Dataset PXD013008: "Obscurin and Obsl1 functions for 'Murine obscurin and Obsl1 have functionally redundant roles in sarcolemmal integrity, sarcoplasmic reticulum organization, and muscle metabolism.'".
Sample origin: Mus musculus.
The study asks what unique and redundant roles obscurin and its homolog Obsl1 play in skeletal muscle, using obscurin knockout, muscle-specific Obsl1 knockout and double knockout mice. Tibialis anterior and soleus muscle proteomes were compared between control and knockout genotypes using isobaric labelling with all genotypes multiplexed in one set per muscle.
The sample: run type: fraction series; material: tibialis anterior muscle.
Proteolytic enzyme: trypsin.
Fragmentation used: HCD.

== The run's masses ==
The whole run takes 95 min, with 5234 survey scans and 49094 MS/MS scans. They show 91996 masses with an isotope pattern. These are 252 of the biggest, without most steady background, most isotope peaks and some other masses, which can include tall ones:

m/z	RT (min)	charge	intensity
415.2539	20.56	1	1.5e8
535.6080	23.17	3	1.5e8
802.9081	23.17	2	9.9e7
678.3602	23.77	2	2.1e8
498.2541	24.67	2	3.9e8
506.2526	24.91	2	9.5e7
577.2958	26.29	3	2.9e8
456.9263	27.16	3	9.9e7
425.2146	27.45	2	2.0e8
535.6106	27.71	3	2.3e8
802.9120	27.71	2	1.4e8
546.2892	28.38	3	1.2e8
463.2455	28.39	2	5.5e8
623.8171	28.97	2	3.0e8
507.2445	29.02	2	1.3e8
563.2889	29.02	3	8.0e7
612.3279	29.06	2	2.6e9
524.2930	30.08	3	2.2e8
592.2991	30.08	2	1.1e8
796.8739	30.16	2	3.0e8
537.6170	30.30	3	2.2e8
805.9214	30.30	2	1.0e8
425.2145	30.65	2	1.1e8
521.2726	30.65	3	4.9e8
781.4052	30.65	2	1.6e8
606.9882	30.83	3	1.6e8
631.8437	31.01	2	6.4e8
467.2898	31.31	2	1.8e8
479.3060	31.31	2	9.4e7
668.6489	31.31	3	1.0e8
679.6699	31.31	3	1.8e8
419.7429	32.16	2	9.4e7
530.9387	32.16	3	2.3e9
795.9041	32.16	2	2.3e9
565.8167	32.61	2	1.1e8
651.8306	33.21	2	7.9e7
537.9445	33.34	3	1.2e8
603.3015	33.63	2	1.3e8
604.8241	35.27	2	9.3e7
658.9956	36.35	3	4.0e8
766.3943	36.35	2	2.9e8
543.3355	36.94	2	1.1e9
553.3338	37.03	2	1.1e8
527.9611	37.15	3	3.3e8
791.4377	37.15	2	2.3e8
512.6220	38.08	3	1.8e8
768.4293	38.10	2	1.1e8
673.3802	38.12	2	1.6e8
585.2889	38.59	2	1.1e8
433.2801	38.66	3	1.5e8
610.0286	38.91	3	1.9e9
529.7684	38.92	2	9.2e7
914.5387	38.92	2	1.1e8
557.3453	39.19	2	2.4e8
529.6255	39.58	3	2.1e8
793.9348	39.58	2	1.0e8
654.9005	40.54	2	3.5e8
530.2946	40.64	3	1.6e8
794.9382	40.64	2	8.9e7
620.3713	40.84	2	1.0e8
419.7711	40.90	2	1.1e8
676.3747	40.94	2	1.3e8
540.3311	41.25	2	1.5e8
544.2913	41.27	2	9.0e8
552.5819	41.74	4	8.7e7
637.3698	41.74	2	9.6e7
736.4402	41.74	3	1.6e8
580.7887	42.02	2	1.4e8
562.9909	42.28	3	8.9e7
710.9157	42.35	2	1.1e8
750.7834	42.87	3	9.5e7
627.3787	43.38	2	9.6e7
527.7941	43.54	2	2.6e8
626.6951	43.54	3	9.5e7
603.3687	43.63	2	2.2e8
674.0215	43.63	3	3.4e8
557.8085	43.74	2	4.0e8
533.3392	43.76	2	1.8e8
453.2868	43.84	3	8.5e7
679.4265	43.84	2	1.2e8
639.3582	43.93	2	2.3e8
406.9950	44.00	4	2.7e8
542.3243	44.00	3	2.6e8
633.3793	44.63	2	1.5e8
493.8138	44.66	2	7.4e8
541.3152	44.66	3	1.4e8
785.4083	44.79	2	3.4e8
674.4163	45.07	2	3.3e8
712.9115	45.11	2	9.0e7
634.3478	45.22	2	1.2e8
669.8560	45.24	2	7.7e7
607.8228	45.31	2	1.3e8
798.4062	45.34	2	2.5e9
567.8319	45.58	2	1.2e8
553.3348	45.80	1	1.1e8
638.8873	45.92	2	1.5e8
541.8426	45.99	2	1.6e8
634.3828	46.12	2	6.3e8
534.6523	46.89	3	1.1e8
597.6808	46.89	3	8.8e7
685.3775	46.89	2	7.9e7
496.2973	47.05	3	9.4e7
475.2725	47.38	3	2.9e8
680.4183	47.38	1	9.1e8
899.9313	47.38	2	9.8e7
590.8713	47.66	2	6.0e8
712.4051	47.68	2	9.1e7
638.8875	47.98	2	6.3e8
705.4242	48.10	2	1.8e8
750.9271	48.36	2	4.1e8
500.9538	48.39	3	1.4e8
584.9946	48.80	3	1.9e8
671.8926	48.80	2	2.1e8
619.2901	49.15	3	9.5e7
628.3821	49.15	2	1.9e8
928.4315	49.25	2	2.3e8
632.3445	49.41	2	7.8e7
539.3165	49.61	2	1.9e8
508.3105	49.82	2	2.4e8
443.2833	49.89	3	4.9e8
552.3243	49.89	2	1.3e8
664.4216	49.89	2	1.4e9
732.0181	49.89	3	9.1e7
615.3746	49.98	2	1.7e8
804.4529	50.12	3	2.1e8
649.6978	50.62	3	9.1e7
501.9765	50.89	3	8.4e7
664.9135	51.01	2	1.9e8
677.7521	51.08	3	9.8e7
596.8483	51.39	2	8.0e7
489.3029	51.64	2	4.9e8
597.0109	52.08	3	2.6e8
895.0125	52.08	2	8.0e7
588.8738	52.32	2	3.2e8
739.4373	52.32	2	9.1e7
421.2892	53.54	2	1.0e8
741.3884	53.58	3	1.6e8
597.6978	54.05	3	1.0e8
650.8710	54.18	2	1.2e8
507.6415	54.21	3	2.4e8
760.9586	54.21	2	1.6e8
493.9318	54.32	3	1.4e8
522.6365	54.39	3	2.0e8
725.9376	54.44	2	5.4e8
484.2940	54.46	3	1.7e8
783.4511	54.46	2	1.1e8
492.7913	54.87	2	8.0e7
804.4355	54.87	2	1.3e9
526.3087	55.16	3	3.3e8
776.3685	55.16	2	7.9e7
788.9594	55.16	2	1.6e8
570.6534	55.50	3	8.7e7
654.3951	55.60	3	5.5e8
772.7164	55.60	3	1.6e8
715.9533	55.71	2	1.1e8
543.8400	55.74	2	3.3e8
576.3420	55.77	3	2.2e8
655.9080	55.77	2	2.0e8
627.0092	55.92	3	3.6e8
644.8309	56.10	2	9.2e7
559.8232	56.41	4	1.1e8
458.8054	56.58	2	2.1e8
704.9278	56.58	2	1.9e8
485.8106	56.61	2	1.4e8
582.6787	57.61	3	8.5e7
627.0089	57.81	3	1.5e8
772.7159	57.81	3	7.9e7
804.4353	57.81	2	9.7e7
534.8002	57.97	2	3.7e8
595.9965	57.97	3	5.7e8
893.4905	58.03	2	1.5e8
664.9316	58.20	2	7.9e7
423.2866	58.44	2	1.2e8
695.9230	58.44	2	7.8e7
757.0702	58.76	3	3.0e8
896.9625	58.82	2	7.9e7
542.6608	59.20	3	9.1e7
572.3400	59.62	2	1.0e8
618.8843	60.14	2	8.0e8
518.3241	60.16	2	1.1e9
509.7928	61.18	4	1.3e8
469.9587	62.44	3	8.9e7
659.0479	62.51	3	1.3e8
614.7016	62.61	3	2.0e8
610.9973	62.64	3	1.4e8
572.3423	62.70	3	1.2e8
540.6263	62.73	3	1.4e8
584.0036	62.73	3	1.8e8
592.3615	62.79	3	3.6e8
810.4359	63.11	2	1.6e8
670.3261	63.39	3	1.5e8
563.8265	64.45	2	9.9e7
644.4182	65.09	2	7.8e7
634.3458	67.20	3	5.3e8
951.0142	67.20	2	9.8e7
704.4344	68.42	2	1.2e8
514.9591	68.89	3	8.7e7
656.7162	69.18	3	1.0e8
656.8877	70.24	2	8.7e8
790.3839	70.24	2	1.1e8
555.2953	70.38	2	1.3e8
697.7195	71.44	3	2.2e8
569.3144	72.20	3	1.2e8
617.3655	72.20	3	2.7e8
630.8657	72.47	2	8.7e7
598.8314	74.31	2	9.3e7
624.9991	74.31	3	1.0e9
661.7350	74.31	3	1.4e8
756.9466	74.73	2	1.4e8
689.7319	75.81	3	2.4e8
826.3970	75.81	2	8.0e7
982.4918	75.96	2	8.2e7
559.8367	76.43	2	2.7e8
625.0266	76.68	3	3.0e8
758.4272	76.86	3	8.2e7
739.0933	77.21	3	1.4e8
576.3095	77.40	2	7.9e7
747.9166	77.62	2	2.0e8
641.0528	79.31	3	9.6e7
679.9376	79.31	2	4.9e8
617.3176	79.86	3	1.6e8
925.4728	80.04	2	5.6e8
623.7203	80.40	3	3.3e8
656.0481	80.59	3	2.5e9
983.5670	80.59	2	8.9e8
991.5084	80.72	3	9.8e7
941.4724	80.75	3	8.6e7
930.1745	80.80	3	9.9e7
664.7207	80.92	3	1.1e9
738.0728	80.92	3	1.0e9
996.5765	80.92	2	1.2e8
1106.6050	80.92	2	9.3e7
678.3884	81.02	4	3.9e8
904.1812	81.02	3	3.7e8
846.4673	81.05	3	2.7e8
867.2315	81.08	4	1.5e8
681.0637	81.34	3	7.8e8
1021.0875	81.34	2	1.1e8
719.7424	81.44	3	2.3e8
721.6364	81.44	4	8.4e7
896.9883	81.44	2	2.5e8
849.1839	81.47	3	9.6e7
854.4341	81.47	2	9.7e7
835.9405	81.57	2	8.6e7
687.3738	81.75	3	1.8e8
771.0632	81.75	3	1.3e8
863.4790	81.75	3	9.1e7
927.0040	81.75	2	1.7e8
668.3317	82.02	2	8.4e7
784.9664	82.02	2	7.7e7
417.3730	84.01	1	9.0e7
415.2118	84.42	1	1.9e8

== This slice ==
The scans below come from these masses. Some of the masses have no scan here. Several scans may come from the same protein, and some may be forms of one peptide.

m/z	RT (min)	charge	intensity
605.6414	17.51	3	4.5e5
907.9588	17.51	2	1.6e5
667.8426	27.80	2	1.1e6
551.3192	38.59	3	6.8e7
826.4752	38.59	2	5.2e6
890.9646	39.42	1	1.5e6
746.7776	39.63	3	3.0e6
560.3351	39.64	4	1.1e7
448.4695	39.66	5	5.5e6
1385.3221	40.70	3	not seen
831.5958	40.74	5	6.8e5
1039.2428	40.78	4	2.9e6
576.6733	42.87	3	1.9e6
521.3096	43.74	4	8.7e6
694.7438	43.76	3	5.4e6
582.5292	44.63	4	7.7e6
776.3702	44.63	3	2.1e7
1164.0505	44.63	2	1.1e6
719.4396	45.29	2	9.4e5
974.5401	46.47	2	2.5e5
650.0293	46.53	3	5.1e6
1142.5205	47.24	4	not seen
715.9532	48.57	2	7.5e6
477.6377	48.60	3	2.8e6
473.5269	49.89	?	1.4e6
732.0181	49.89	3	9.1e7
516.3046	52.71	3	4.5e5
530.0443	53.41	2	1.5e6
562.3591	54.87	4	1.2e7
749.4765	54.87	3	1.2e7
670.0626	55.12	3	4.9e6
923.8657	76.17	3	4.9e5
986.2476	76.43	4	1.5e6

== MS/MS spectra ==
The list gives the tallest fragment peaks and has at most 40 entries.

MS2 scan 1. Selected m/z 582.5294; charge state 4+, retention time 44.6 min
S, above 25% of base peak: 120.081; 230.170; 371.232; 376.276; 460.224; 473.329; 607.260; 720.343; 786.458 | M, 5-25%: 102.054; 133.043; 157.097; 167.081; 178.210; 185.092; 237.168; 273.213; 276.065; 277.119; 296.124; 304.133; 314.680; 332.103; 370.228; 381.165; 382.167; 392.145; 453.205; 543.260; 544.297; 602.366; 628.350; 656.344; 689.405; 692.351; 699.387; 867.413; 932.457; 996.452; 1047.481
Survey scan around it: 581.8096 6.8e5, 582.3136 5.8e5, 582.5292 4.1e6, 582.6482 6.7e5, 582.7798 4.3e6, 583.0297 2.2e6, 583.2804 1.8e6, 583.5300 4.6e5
Likeliest peptide: [TMT6plex]-DDM[Oxidation]IFEDC[Carbamidomethyl]GNVPSEPK[TMT6plex] - firm
Source protein: Sodium/potassium-transporting ATPase subunit beta-1 (Atp1b1, P14094)
Marked peaks: y1 376.28, y2 473.33, y2++ 237.17, y3 602.37, y4 689.41, y5 786.46, b2 460.22, b3 607.26, b4 720.34, b5 867.41, b6 996.45, b3-CH4SO 543.26, b4-CH4SO 656.34, b6-CH4SO 932.46, b7-CH4SO 1047.48, a4 692.35, PS-CO internal 157.10, PS-H2O internal 167.08, PS internal 185.09, DC[Carbamidomethyl] internal 276.07, FE internal 277.12, C[Carbamidomethyl]GN internal 332.10, FED internal 392.15, immonium E 102.05, immonium F 120.08, immonium C(cam) 133.04, whole tag 230.17

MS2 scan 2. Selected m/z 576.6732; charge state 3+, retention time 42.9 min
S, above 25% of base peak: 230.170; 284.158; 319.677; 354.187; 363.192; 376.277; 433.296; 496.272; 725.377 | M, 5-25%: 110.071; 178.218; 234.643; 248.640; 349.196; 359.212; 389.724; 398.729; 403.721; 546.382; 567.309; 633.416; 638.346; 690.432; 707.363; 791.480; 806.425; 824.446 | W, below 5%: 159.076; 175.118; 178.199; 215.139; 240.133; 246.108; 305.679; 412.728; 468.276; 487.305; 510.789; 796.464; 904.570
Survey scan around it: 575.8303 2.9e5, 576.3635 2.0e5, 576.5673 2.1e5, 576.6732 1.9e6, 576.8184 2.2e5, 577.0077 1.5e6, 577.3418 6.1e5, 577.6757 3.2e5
Likeliest peptide: [TMT6plex]-EHAASVLTGSLGK[TMT6plex] - firm
Source protein: F-box only protein 40 (Fbxo40, P62932)
Marked peaks: y1 376.28, y2 433.30, y3 546.38, y4 633.42, y5 690.43, y6 791.48, y7 904.57, b1 359.21, b2 496.27, b2++ 248.64, b3 567.31, b3++ 284.16, b4 638.35, b4++ 319.68, b5 725.38, b5++ 363.19, b6 824.45, b6++ 412.73, b5-H2O 707.36, b5-H2O++ 354.19, b6-H2O 806.43, b6-H2O++ 403.72, b8-H2O++ 510.79, a2 468.28, AS internal 159.08, LT internal 215.14, TGS internal 246.11, immonium H 110.07, whole tag 230.17

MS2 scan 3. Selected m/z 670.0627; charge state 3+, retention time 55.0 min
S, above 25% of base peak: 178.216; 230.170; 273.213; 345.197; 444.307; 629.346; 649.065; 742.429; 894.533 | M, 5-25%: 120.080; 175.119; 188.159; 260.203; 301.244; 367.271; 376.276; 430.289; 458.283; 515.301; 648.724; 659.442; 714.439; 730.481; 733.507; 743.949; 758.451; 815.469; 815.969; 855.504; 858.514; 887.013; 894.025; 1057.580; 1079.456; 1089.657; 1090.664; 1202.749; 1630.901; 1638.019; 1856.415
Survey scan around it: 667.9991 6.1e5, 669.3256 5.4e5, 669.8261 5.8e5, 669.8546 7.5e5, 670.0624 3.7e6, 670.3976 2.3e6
Likeliest peptide: [TMT6plex]-DIGNIISDAM[Oxidation]K[TMT6plex]K[TMT6plex] - firm
Source protein: 60 kDa heat shock protein, mitochondrial (Hspd1, P63038)
Marked peaks: y1 376.28, y2++ 367.27, b1 345.20, b2 458.28, b3 515.30, b4 629.35, b5 742.43, b6 855.50, b8 1057.58, y7-CH4SO 1202.75, a2 430.29, a5 714.44, whole tag 230.17

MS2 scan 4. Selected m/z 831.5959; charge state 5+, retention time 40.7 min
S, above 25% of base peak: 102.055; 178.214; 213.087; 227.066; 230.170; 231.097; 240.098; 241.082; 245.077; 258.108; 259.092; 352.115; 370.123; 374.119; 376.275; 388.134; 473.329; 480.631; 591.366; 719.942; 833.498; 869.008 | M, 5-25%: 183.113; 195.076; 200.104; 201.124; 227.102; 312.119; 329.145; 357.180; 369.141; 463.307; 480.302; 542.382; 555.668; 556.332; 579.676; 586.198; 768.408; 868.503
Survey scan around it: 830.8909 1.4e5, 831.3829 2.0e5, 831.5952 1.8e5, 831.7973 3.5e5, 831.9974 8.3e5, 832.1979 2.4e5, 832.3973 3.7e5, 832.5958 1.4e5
Likeliest peptide: [Acetyl]-SDEETEQVEEEAQEEEVQEEAPEPEEK[TMT6plex]PRPK[TMT6plex] - good
Source protein: a variant or close relative of Troponin T, fast skeletal muscle (Tnnt3, Q9QZ47)
Marked peaks: y1 376.28, y2 473.33, y8++ 719.94, y8+++ 480.30, y10+++ 555.67, y11++ 868.50, b2 245.08, b3 374.12, b2-H2O 227.07, b5-H2O 586.20, a1 102.06, EAQ internal 329.15, EQV internal 357.18, EEE-H2O internal 370.12, EEE internal 388.13, whole tag 230.17, y11++ 13C 869.01

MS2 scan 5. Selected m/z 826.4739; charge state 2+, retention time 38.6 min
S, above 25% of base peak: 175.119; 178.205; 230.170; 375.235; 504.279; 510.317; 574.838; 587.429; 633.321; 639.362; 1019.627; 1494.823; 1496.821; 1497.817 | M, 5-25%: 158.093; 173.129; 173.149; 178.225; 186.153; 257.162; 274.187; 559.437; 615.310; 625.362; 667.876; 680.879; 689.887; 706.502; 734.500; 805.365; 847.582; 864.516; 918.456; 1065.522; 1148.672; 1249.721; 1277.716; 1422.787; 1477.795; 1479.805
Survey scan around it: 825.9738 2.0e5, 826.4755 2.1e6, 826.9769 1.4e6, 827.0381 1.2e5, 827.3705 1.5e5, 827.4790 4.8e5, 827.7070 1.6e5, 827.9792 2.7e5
Likeliest peptide: [TMT6plex]-TISK[TMT6plex]MEETVR - good
Source protein: Cilia- and flagella-associated protein 44 (Cfap44, E9Q5M6)
Marked peaks: y1 175.12, y2 274.19, y3 375.24, y4 504.28, y5 633.32, b5 1019.63, b5++ 510.32, b6 1148.67, b6++ 574.84, b7 1277.72, b7++ 639.36, b8++ 689.89, y1-NH3 158.09, y2-NH3 257.16, y5-H2O 615.31, b8-H2O++ 680.88, a7 1249.72, whole tag 230.17

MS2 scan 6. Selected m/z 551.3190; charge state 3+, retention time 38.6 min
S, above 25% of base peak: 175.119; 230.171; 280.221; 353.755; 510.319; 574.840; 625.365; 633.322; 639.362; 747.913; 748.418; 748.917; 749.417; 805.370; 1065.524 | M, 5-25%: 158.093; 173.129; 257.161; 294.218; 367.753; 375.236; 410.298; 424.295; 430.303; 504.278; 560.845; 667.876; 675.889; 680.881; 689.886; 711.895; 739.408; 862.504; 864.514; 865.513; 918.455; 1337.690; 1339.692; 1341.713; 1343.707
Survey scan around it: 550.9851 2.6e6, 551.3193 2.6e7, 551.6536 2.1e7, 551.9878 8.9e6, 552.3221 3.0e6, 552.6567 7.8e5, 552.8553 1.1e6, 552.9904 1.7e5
The same neutral mass as scan 5, at another charge and at about the same time. Shared peaks include scan 5's b5++, b6++, b7++, b8++, y1, y3, y4 and y5.
Likeliest peptide: [TMT6plex]-TISK[TMT6plex]MEETVR - firm
Source protein: Cilia- and flagella-associated protein 44 (Cfap44, E9Q5M6)
Marked peaks: y1 175.12, y3 375.24, y4 504.28, y5 633.32, b5++ 510.32, b6++ 574.84, b7++ 639.36, b8++ 689.89, y1-NH3 158.09, y2-NH3 257.16, b8-H2O++ 680.88, whole tag 230.17

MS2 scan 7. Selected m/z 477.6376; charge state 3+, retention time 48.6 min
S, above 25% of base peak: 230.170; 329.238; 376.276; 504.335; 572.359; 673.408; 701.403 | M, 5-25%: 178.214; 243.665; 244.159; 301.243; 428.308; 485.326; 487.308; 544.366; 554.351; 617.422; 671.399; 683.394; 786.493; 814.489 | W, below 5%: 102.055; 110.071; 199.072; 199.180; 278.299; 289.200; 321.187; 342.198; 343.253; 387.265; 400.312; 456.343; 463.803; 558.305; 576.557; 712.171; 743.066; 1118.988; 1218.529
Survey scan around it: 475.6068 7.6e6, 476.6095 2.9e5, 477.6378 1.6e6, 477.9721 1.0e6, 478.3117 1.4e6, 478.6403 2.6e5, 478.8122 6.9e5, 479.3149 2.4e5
Likeliest peptide: [TMT6plex]-VVGSELIQK[TMT6plex] - firm
Source protein: 26S proteasome regulatory subunit 4 (Psmc1, P62192)
Marked peaks: y1 376.28, y2 504.34, y3 617.42, b1 329.24, b2 428.31, b3 485.33, b4 572.36, b5 701.40, b6 814.49, y2-NH3 487.31, y2-NH3++ 244.16, b4-H2O 554.35, b5-H2O 683.39, a1 301.24, a2 400.31, a4 544.37, a5 673.41, a6 786.49, immonium E 102.06, whole tag 230.17

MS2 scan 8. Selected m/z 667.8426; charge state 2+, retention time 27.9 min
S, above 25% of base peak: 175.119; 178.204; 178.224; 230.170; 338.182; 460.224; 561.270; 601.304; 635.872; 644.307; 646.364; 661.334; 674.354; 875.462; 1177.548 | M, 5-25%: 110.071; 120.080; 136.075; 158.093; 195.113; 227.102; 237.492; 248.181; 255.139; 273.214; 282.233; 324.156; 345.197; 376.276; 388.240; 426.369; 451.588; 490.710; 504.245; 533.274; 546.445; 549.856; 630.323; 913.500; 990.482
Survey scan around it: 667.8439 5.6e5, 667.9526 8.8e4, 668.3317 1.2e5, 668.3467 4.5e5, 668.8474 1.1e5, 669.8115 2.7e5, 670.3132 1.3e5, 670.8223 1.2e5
Likeliest peptide: [TMT6plex]-DDTIPPEYR - firm
Source protein: Calpastatin (Cast, P51125)
Marked peaks: y1 175.12, y2 338.18, y5 661.33, y7 875.46, y8 990.48, b1 345.20, b2 460.22, b3 561.27, b4 674.35, y1-NH3 158.09, y5-NH3 644.31, a3 533.27, a4 646.36, PP internal 195.11, PE internal 227.10, PPE internal 324.16, immonium Y 136.08, whole tag 230.17

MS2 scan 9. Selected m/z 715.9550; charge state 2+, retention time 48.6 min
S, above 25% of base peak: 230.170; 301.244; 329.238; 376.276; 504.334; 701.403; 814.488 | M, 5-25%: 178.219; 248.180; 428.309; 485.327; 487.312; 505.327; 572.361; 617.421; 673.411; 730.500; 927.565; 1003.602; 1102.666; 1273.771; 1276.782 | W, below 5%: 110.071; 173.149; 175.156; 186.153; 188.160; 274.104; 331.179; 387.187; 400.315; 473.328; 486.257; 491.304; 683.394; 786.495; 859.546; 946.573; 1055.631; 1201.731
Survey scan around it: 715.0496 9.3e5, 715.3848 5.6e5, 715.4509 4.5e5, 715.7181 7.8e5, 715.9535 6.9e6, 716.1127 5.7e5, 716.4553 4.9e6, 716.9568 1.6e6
Same neutral mass as scan 7, at another charge and at about the same time. Recurring here: scan 7's b2, b3, b4, b5, b6, y1, y2 and y3.
Likeliest peptide: [TMT6plex]-VVGSELIQK[TMT6plex] - firm
Source protein: 26S proteasome regulatory subunit 4 (Psmc1, P62192)
Marked peaks: y1 376.28, y2 504.33, y3 617.42, y4 730.50, y5 859.55, y6 946.57, y7 1003.60, y8 1102.67, b1 329.24, b2 428.31, b3 485.33, b4 572.36, b5 701.40, b6 814.49, b7 927.57, b8 1055.63, y2-NH3 487.31, b5-H2O 683.39, a1 301.24, a2 400.32, a5 673.41, a6 786.50, GSE internal 274.10, GSEL internal 387.19, whole tag 230.17

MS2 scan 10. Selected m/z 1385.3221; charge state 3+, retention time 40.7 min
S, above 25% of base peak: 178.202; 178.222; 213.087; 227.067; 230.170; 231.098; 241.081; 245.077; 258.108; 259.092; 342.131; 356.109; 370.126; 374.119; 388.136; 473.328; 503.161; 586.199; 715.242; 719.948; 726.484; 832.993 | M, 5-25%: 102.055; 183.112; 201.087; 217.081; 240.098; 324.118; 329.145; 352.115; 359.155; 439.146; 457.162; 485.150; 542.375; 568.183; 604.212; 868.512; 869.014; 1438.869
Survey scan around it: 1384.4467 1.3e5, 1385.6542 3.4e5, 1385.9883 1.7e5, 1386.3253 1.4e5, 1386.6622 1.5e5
The same neutral mass as scan 4, at another charge and at about the same time. The peaks in common include scan 4's b2, b3, y2, y8++ and y11++.
Likeliest peptide: [Acetyl]-SDEETEQVEEEAQEEEVQEEAPEPEEK[TMT6plex]PRPK[TMT6plex] - good
Source protein: a variant or close relative of Troponin T, fast skeletal muscle (Tnnt3, Q9QZ47)
Marked peaks: y2 473.33, y4 726.48, y5++ 542.38, y8 1438.87, y8++ 719.95, y10++ 832.99, y11++ 868.51, b2 245.08, b3 374.12, b4 503.16, b5 604.21, b2-H2O 227.07, b3-H2O 356.11, b4-H2O 485.15, b5-H2O 586.20, b6-H2O 715.24, a1 102.06, a2 217.08, EA internal 201.09, ET-H2O internal 213.09, ET internal 231.10, EQ-H2O internal 240.10, EE-H2O internal 241.08, EQ internal 258.11, EE internal 259.09, EAQ internal 329.15, TEQ internal 359.16, EEE-H2O internal 370.13, EEE internal 388.14, whole tag 230.17, y11++ 13C 869.01

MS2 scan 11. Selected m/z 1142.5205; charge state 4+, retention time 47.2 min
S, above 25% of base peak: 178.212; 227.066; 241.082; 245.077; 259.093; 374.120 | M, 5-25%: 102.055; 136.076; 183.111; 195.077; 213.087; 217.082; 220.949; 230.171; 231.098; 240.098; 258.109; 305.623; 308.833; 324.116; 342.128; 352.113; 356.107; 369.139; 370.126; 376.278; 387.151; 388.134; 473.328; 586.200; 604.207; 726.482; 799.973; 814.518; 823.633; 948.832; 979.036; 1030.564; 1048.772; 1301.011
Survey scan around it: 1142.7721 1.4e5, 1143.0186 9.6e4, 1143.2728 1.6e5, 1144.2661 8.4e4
Likeliest peptide: [Acetyl]-SDEETEQVEEQYEEEEEAQEEEEVQEEEK[TMT6plex]PRPK[TMT6plex] - tentative
Source protein: a variant or close relative of Troponin T, fast skeletal muscle (Tnnt3, Q9QZ47), if the peptide is right
Marked peaks: y1 376.28, y2 473.33, y4 726.48, y9++ 799.97, b2 245.08, b3 374.12, b5 604.21, b2-H2O 227.07, b3-H2O 356.11, b5-H2O 586.20, a1 102.06, a2 217.08, EEQ-H2O internal 369.14, EEE-H2O internal 370.13, EEQ internal 387.15, EEE internal 388.13, immonium Y 136.08, whole tag 230.17

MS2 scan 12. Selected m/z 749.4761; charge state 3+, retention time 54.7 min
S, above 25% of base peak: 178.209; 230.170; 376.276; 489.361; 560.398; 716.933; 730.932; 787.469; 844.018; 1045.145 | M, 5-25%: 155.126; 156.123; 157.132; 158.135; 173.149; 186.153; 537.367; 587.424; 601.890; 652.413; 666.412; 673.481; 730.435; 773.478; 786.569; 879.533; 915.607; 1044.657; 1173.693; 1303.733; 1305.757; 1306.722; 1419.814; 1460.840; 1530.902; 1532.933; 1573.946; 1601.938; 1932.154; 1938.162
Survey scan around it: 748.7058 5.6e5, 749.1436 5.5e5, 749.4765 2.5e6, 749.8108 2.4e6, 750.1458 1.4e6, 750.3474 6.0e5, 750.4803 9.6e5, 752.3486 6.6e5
Likeliest peptide: [TMT6plex]-K[TMT6plex]K[TMT6plex]EEEELIALK[TMT6plex] - firm
Source protein: Troponin T, fast skeletal muscle (Tnnt3, Q9QZ47) (or a close relative)
Marked peaks: y1 376.28, y2 489.36, y3 560.40, y4 673.48, y5 786.57, y6 915.61, y7 1044.66, y8 1173.69, b1 587.42, b3++ 537.37, b4++ 601.89, b5++ 666.41, b6 1460.84, b6++ 730.93, b7 1573.95, b7++ 787.47, b8++ 844.02, b9++ 879.53, whole tag 230.17

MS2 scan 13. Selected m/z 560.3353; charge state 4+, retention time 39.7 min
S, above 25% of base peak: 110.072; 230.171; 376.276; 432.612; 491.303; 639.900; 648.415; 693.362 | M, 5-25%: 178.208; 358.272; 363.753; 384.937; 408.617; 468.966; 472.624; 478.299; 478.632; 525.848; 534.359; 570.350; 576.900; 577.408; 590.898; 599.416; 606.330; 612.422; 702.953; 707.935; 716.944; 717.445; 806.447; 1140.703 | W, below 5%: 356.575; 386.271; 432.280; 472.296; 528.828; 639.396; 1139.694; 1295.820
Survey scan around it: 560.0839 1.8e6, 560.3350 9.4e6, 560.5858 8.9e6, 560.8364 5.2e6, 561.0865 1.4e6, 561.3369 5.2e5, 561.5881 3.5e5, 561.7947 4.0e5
Likeliest peptide: [TMT6plex]-RK[TMT6plex]PLNIDHLSDDK[TMT6plex] - firm
Source protein: Troponin T, fast skeletal muscle (Tnnt3, Q9QZ47)
Marked peaks: y1 376.28, y2 491.30, y3 606.33, y4 693.36, y5 806.45, b1 386.27, b5++ 534.36, b5+++ 356.58, b6++ 590.90, b7 1295.82, b7++ 648.42, b7+++ 432.61, b8++ 716.94, b8+++ 478.30, b2-NH3++ 363.75, b5-NH3++ 525.85, b7-NH3++ 639.90, b8-H2O++ 707.94, immonium H 110.07, whole tag 230.17, b8+++ 13C 478.63, b8++ 13C 717.45

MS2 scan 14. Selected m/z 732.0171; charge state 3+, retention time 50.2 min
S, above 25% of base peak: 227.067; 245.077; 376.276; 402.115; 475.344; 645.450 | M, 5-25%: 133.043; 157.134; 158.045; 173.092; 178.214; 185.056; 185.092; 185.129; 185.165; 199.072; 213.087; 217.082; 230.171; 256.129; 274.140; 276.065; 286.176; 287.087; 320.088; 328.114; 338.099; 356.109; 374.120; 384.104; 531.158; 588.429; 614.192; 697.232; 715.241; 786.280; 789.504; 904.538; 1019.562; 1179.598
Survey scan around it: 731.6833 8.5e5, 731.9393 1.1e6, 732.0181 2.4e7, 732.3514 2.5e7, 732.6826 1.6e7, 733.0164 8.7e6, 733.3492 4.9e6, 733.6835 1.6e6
Likeliest peptide: unassigned

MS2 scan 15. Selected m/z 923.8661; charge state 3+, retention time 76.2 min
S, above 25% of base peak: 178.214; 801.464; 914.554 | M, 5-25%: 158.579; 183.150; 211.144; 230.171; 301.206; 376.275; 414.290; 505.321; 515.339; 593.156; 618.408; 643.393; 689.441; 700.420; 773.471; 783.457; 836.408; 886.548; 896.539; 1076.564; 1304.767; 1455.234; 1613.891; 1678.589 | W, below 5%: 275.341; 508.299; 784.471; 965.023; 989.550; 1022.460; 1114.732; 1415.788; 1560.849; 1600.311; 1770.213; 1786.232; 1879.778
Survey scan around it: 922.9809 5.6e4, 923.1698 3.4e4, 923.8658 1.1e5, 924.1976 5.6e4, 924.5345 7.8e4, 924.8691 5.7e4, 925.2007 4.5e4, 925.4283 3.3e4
Likeliest peptide: [TMT6plex]-ALTQGTIPIIGVGGVSSGQDALEK[TMT6plex] - firm
Source protein: Dihydroorotate dehydrogenase (quinone), mitochondrial (Dhodh, O35435)
Marked peaks: y1 376.28, y2 505.32, y3 618.41, y4 689.44, y7 989.55, y8 1076.56, b1 301.21, b2 414.29, b3 515.34, b4 643.39, b5 700.42, b6 801.46, b7 914.55, b6-H2O 783.46, b7-H2O 896.54, a6 773.47, IP-CO internal 183.15, IP internal 211.14, whole tag 230.17

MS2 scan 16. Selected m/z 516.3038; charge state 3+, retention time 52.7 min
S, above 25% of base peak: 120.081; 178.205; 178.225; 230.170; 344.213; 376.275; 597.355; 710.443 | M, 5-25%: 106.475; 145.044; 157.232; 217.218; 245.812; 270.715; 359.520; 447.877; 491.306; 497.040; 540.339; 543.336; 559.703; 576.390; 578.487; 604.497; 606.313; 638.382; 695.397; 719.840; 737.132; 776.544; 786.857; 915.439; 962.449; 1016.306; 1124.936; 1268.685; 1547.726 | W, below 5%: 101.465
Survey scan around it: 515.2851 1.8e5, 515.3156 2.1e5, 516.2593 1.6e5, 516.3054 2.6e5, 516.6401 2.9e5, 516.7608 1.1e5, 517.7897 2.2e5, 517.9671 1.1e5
Likeliest peptide: [TMT6plex]-NPVGIAAGFDK[TMT6plex] - firm
Source protein: Dihydroorotate dehydrogenase (quinone), mitochondrial (Dhodh, O35435)
Marked peaks: y1 376.28, y2 491.31, y3 638.38, y4 695.40, b1 344.21, b3 540.34, b4 597.36, b5 710.44, immonium F 120.08, whole tag 230.17

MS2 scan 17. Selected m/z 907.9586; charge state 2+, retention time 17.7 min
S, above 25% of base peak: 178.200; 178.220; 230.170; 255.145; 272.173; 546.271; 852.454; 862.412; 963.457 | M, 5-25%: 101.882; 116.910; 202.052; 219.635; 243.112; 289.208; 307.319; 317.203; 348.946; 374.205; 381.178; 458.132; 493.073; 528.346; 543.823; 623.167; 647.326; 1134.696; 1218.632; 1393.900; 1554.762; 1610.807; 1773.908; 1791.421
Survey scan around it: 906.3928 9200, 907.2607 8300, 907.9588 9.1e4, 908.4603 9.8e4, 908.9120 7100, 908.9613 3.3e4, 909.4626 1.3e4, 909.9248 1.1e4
Likeliest peptide: [TMT6plex]-SNDTSQTPPGETVPR - good
Source protein: Calpastatin (Cast, P51125)
Marked peaks: y2 272.17, y8 852.45, b1 317.20, b3 546.27, b4 647.33, b6 862.41, b7 963.46, y2-NH3 255.15, a1 289.21, PPGE internal 381.18, whole tag 230.17

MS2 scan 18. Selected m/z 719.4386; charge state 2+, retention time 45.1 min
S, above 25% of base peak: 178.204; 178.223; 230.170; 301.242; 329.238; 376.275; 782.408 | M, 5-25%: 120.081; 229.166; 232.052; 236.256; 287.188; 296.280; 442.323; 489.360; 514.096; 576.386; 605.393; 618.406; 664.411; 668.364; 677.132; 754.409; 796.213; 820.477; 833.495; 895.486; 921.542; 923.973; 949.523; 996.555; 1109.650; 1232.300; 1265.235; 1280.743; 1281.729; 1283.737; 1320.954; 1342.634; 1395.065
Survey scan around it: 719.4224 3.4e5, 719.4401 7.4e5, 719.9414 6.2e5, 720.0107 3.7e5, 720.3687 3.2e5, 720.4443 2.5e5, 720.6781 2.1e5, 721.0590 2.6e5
Likeliest peptide: [TMT6plex]-VIYSQELK[TMT6plex] - firm
Source protein: F-box only protein 40 (Fbxo40, P62932)
Marked peaks: y1 376.28, y2 489.36, y3 618.41, y5 833.50, y6 996.56, y7 1109.65, b1 329.24, b2 442.32, b3 605.39, b5 820.48, b6 949.52, a1 301.24, whole tag 230.17

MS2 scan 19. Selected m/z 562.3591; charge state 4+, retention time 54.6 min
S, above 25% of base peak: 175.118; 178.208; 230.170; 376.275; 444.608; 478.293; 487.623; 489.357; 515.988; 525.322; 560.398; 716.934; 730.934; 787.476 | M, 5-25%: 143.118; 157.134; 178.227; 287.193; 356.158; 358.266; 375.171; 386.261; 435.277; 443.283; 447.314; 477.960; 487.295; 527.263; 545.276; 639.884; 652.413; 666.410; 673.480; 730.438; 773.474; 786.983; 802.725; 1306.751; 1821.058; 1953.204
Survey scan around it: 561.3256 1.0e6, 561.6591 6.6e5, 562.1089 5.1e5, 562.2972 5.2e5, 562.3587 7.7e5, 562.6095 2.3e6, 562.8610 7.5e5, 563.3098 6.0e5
The same neutral mass as scan 12, in a different charge state and at about the same time. Shared peaks include scan 12's b5++, b6++, b7++, y1, y2, y3 and y4.
Likeliest peptide: [TMT6plex]-K[TMT6plex]K[TMT6plex]EEEELIALK[TMT6plex] - firm
Source protein: Troponin T, fast skeletal muscle (Tnnt3, Q9QZ47) (or a close relative)
Marked peaks: y1 376.28, y2 489.36, y3 560.40, y4 673.48, b5++ 666.41, b5+++ 444.61, b6++ 730.93, b6+++ 487.62, b7++ 787.48, b7+++ 525.32, y1-H2O 358.27, whole tag 230.17

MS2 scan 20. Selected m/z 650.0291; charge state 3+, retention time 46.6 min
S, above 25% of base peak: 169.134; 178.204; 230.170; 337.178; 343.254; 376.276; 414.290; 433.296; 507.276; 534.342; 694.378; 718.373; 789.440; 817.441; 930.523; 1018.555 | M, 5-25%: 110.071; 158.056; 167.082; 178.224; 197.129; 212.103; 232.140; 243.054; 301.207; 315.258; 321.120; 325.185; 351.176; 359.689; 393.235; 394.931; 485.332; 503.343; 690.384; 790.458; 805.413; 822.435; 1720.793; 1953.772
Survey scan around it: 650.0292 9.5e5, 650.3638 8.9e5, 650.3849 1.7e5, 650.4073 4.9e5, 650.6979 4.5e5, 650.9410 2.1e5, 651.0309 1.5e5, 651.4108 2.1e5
Likeliest peptide: [TMT6plex]-YNPNVLPVQC[Carbamidomethyl]TGK[TMT6plex] - firm
Source protein: Sodium/potassium-transporting ATPase subunit beta-1 (Atp1b1, P14094)
Marked peaks: y1 376.28, y2 433.30, y3 534.34, y4 694.38, y5 822.44, y7 1018.56, b1 393.24, b2 507.28, b4 718.37, b5 817.44, b6 930.52, y5-NH3 805.41, PV-CO internal 169.13, PV internal 197.13, NP internal 212.10, PVQ internal 325.19, whole tag 230.17

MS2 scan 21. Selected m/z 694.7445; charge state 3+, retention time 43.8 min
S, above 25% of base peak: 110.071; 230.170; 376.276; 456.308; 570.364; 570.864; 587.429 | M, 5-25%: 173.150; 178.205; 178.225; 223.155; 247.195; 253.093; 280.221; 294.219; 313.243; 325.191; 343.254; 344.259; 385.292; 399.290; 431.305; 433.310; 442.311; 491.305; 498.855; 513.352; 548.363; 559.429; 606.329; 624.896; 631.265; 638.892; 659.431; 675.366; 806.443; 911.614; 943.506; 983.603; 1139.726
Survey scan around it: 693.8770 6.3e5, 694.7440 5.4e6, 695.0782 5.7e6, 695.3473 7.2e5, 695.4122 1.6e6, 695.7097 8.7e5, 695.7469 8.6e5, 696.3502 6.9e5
Compared with scan 13, the neutral mass is about 156.10 Da lighter. The peaks in common include that scan's y1, y2, y3 and y5. Shifted by that mass, divided by the ion's charge: that scan's b5++ to 456.31 (b4++ here), b7 to 1139.73 (b6 here), b7++ to 570.36 (b6++ here), b8++ to 638.89 (b7++ here).
Likeliest peptide: [TMT6plex]-K[TMT6plex]PLNIDHLSDDK[TMT6plex] - firm
Source protein: Troponin T, fast skeletal muscle (Tnnt3, Q9QZ47)
Marked peaks: y1 376.28, y2 491.31, y3 606.33, y5 806.44, y6 943.51, b1 587.43, b1++ 294.22, b3++ 399.29, b4 911.61, b4++ 456.31, b6 1139.73, b6++ 570.36, b7++ 638.89, a1 559.43, DH internal 253.09, immonium H 110.07, whole tag 230.17, b6++ 13C 570.86

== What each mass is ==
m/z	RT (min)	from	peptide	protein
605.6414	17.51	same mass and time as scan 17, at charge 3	[TMT6plex]-SNDTSQTPPGETVPR	Cast
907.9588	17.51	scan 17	[TMT6plex]-SNDTSQTPPGETVPR	Cast
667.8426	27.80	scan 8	[TMT6plex]-DDTIPPEYR	Cast
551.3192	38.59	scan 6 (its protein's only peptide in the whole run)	[TMT6plex]-TISK[TMT6plex]MEETVR	Cfap44 (rests on one peptide)
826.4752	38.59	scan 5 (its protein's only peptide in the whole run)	[TMT6plex]-TISK[TMT6plex]MEETVR	Cfap44 (rests on one peptide)
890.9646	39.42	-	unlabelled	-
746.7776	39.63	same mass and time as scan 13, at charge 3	[TMT6plex]-RK[TMT6plex]PLNIDHLSDDK[TMT6plex]	Tnnt3
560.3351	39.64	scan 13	[TMT6plex]-RK[TMT6plex]PLNIDHLSDDK[TMT6plex]	Tnnt3
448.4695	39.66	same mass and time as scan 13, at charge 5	[TMT6plex]-RK[TMT6plex]PLNIDHLSDDK[TMT6plex]	Tnnt3
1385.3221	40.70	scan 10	[Acetyl]-SDEETEQVEEEAQEEEVQEEAPEPEEK[TMT6plex]PRPK[TMT6plex]	a variant or close relative of Tnnt3
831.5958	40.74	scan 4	[Acetyl]-SDEETEQVEEEAQEEEVQEEAPEPEEK[TMT6plex]PRPK[TMT6plex]	a variant or close relative of Tnnt3
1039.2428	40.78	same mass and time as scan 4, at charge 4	[Acetyl]-SDEETEQVEEEAQEEEVQEEAPEPEEK[TMT6plex]PRPK[TMT6plex]	a variant or close relative of Tnnt3
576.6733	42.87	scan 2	[TMT6plex]-EHAASVLTGSLGK[TMT6plex]	Fbxo40
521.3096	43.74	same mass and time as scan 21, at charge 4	[TMT6plex]-K[TMT6plex]PLNIDHLSDDK[TMT6plex]	Tnnt3
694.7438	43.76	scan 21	[TMT6plex]-K[TMT6plex]PLNIDHLSDDK[TMT6plex]	Tnnt3
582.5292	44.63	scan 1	[TMT6plex]-DDM[Oxidation]IFEDC[Carbamidomethyl]GNVPSEPK[TMT6plex]	Atp1b1
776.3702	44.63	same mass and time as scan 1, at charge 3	[TMT6plex]-DDM[Oxidation]IFEDC[Carbamidomethyl]GNVPSEPK[TMT6plex]	Atp1b1
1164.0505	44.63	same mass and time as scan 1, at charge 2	[TMT6plex]-DDM[Oxidation]IFEDC[Carbamidomethyl]GNVPSEPK[TMT6plex]	Atp1b1
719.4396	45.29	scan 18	[TMT6plex]-VIYSQELK[TMT6plex]	Fbxo40
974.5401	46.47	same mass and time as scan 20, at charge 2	[TMT6plex]-YNPNVLPVQC[Carbamidomethyl]TGK[TMT6plex]	Atp1b1
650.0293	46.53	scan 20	[TMT6plex]-YNPNVLPVQC[Carbamidomethyl]TGK[TMT6plex]	Atp1b1
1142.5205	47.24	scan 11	[Acetyl]-SDEETEQVEEQYEEEEEAQEEEEVQEEEK[TMT6plex]PRPK[TMT6plex] (uncertain)	a variant or close relative of Tnnt3, if the peptide is right
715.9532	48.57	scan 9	[TMT6plex]-VVGSELIQK[TMT6plex]	Psmc1
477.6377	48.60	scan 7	[TMT6plex]-VVGSELIQK[TMT6plex]	Psmc1
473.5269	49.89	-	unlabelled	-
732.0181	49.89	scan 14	unlabelled	-
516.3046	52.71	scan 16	[TMT6plex]-NPVGIAAGFDK[TMT6plex]	Dhodh
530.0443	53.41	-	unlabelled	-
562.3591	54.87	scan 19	[TMT6plex]-K[TMT6plex]K[TMT6plex]EEEELIALK[TMT6plex]	Tnnt3 (or a close relative)
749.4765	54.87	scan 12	[TMT6plex]-K[TMT6plex]K[TMT6plex]EEEELIALK[TMT6plex]	Tnnt3 (or a close relative)
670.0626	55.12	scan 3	[TMT6plex]-DIGNIISDAM[Oxidation]K[TMT6plex]K[TMT6plex]	Hspd1
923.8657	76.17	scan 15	[TMT6plex]-ALTQGTIPIIGVGGVSSGQDALEK[TMT6plex]	Dhodh
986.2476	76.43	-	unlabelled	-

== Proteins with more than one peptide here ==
- Scans 1 and 20: 2 peptides of Sodium/potassium-transporting ATPase subunit beta-1 (Atp1b1, P14094). These scans cover residues 119-134 and 205-217 of its 304 residues.
- Scans 2 and 18: 2 peptides of F-box only protein 40 (Fbxo40, P62932). These scans cover residues 226-238 and 536-543 of its 710 residues.
- Scans 4, 10, 12, 13, 19 and 21: 4 peptides of Troponin T, fast skeletal muscle (Tnnt3, Q9QZ47) or of its close relatives. Scan 11 may belong here too.
- Scans 8 and 17: 2 peptides of Calpastatin (Cast, P51125). These scans cover residues 473-487 and 689-697 of its 788 residues.
- Scans 15 and 16: 2 peptides of Dihydroorotate dehydrogenase (quinone), mitochondrial (Dhodh, O35435). These scans cover residues 89-99 and 321-344 of its 395 residues.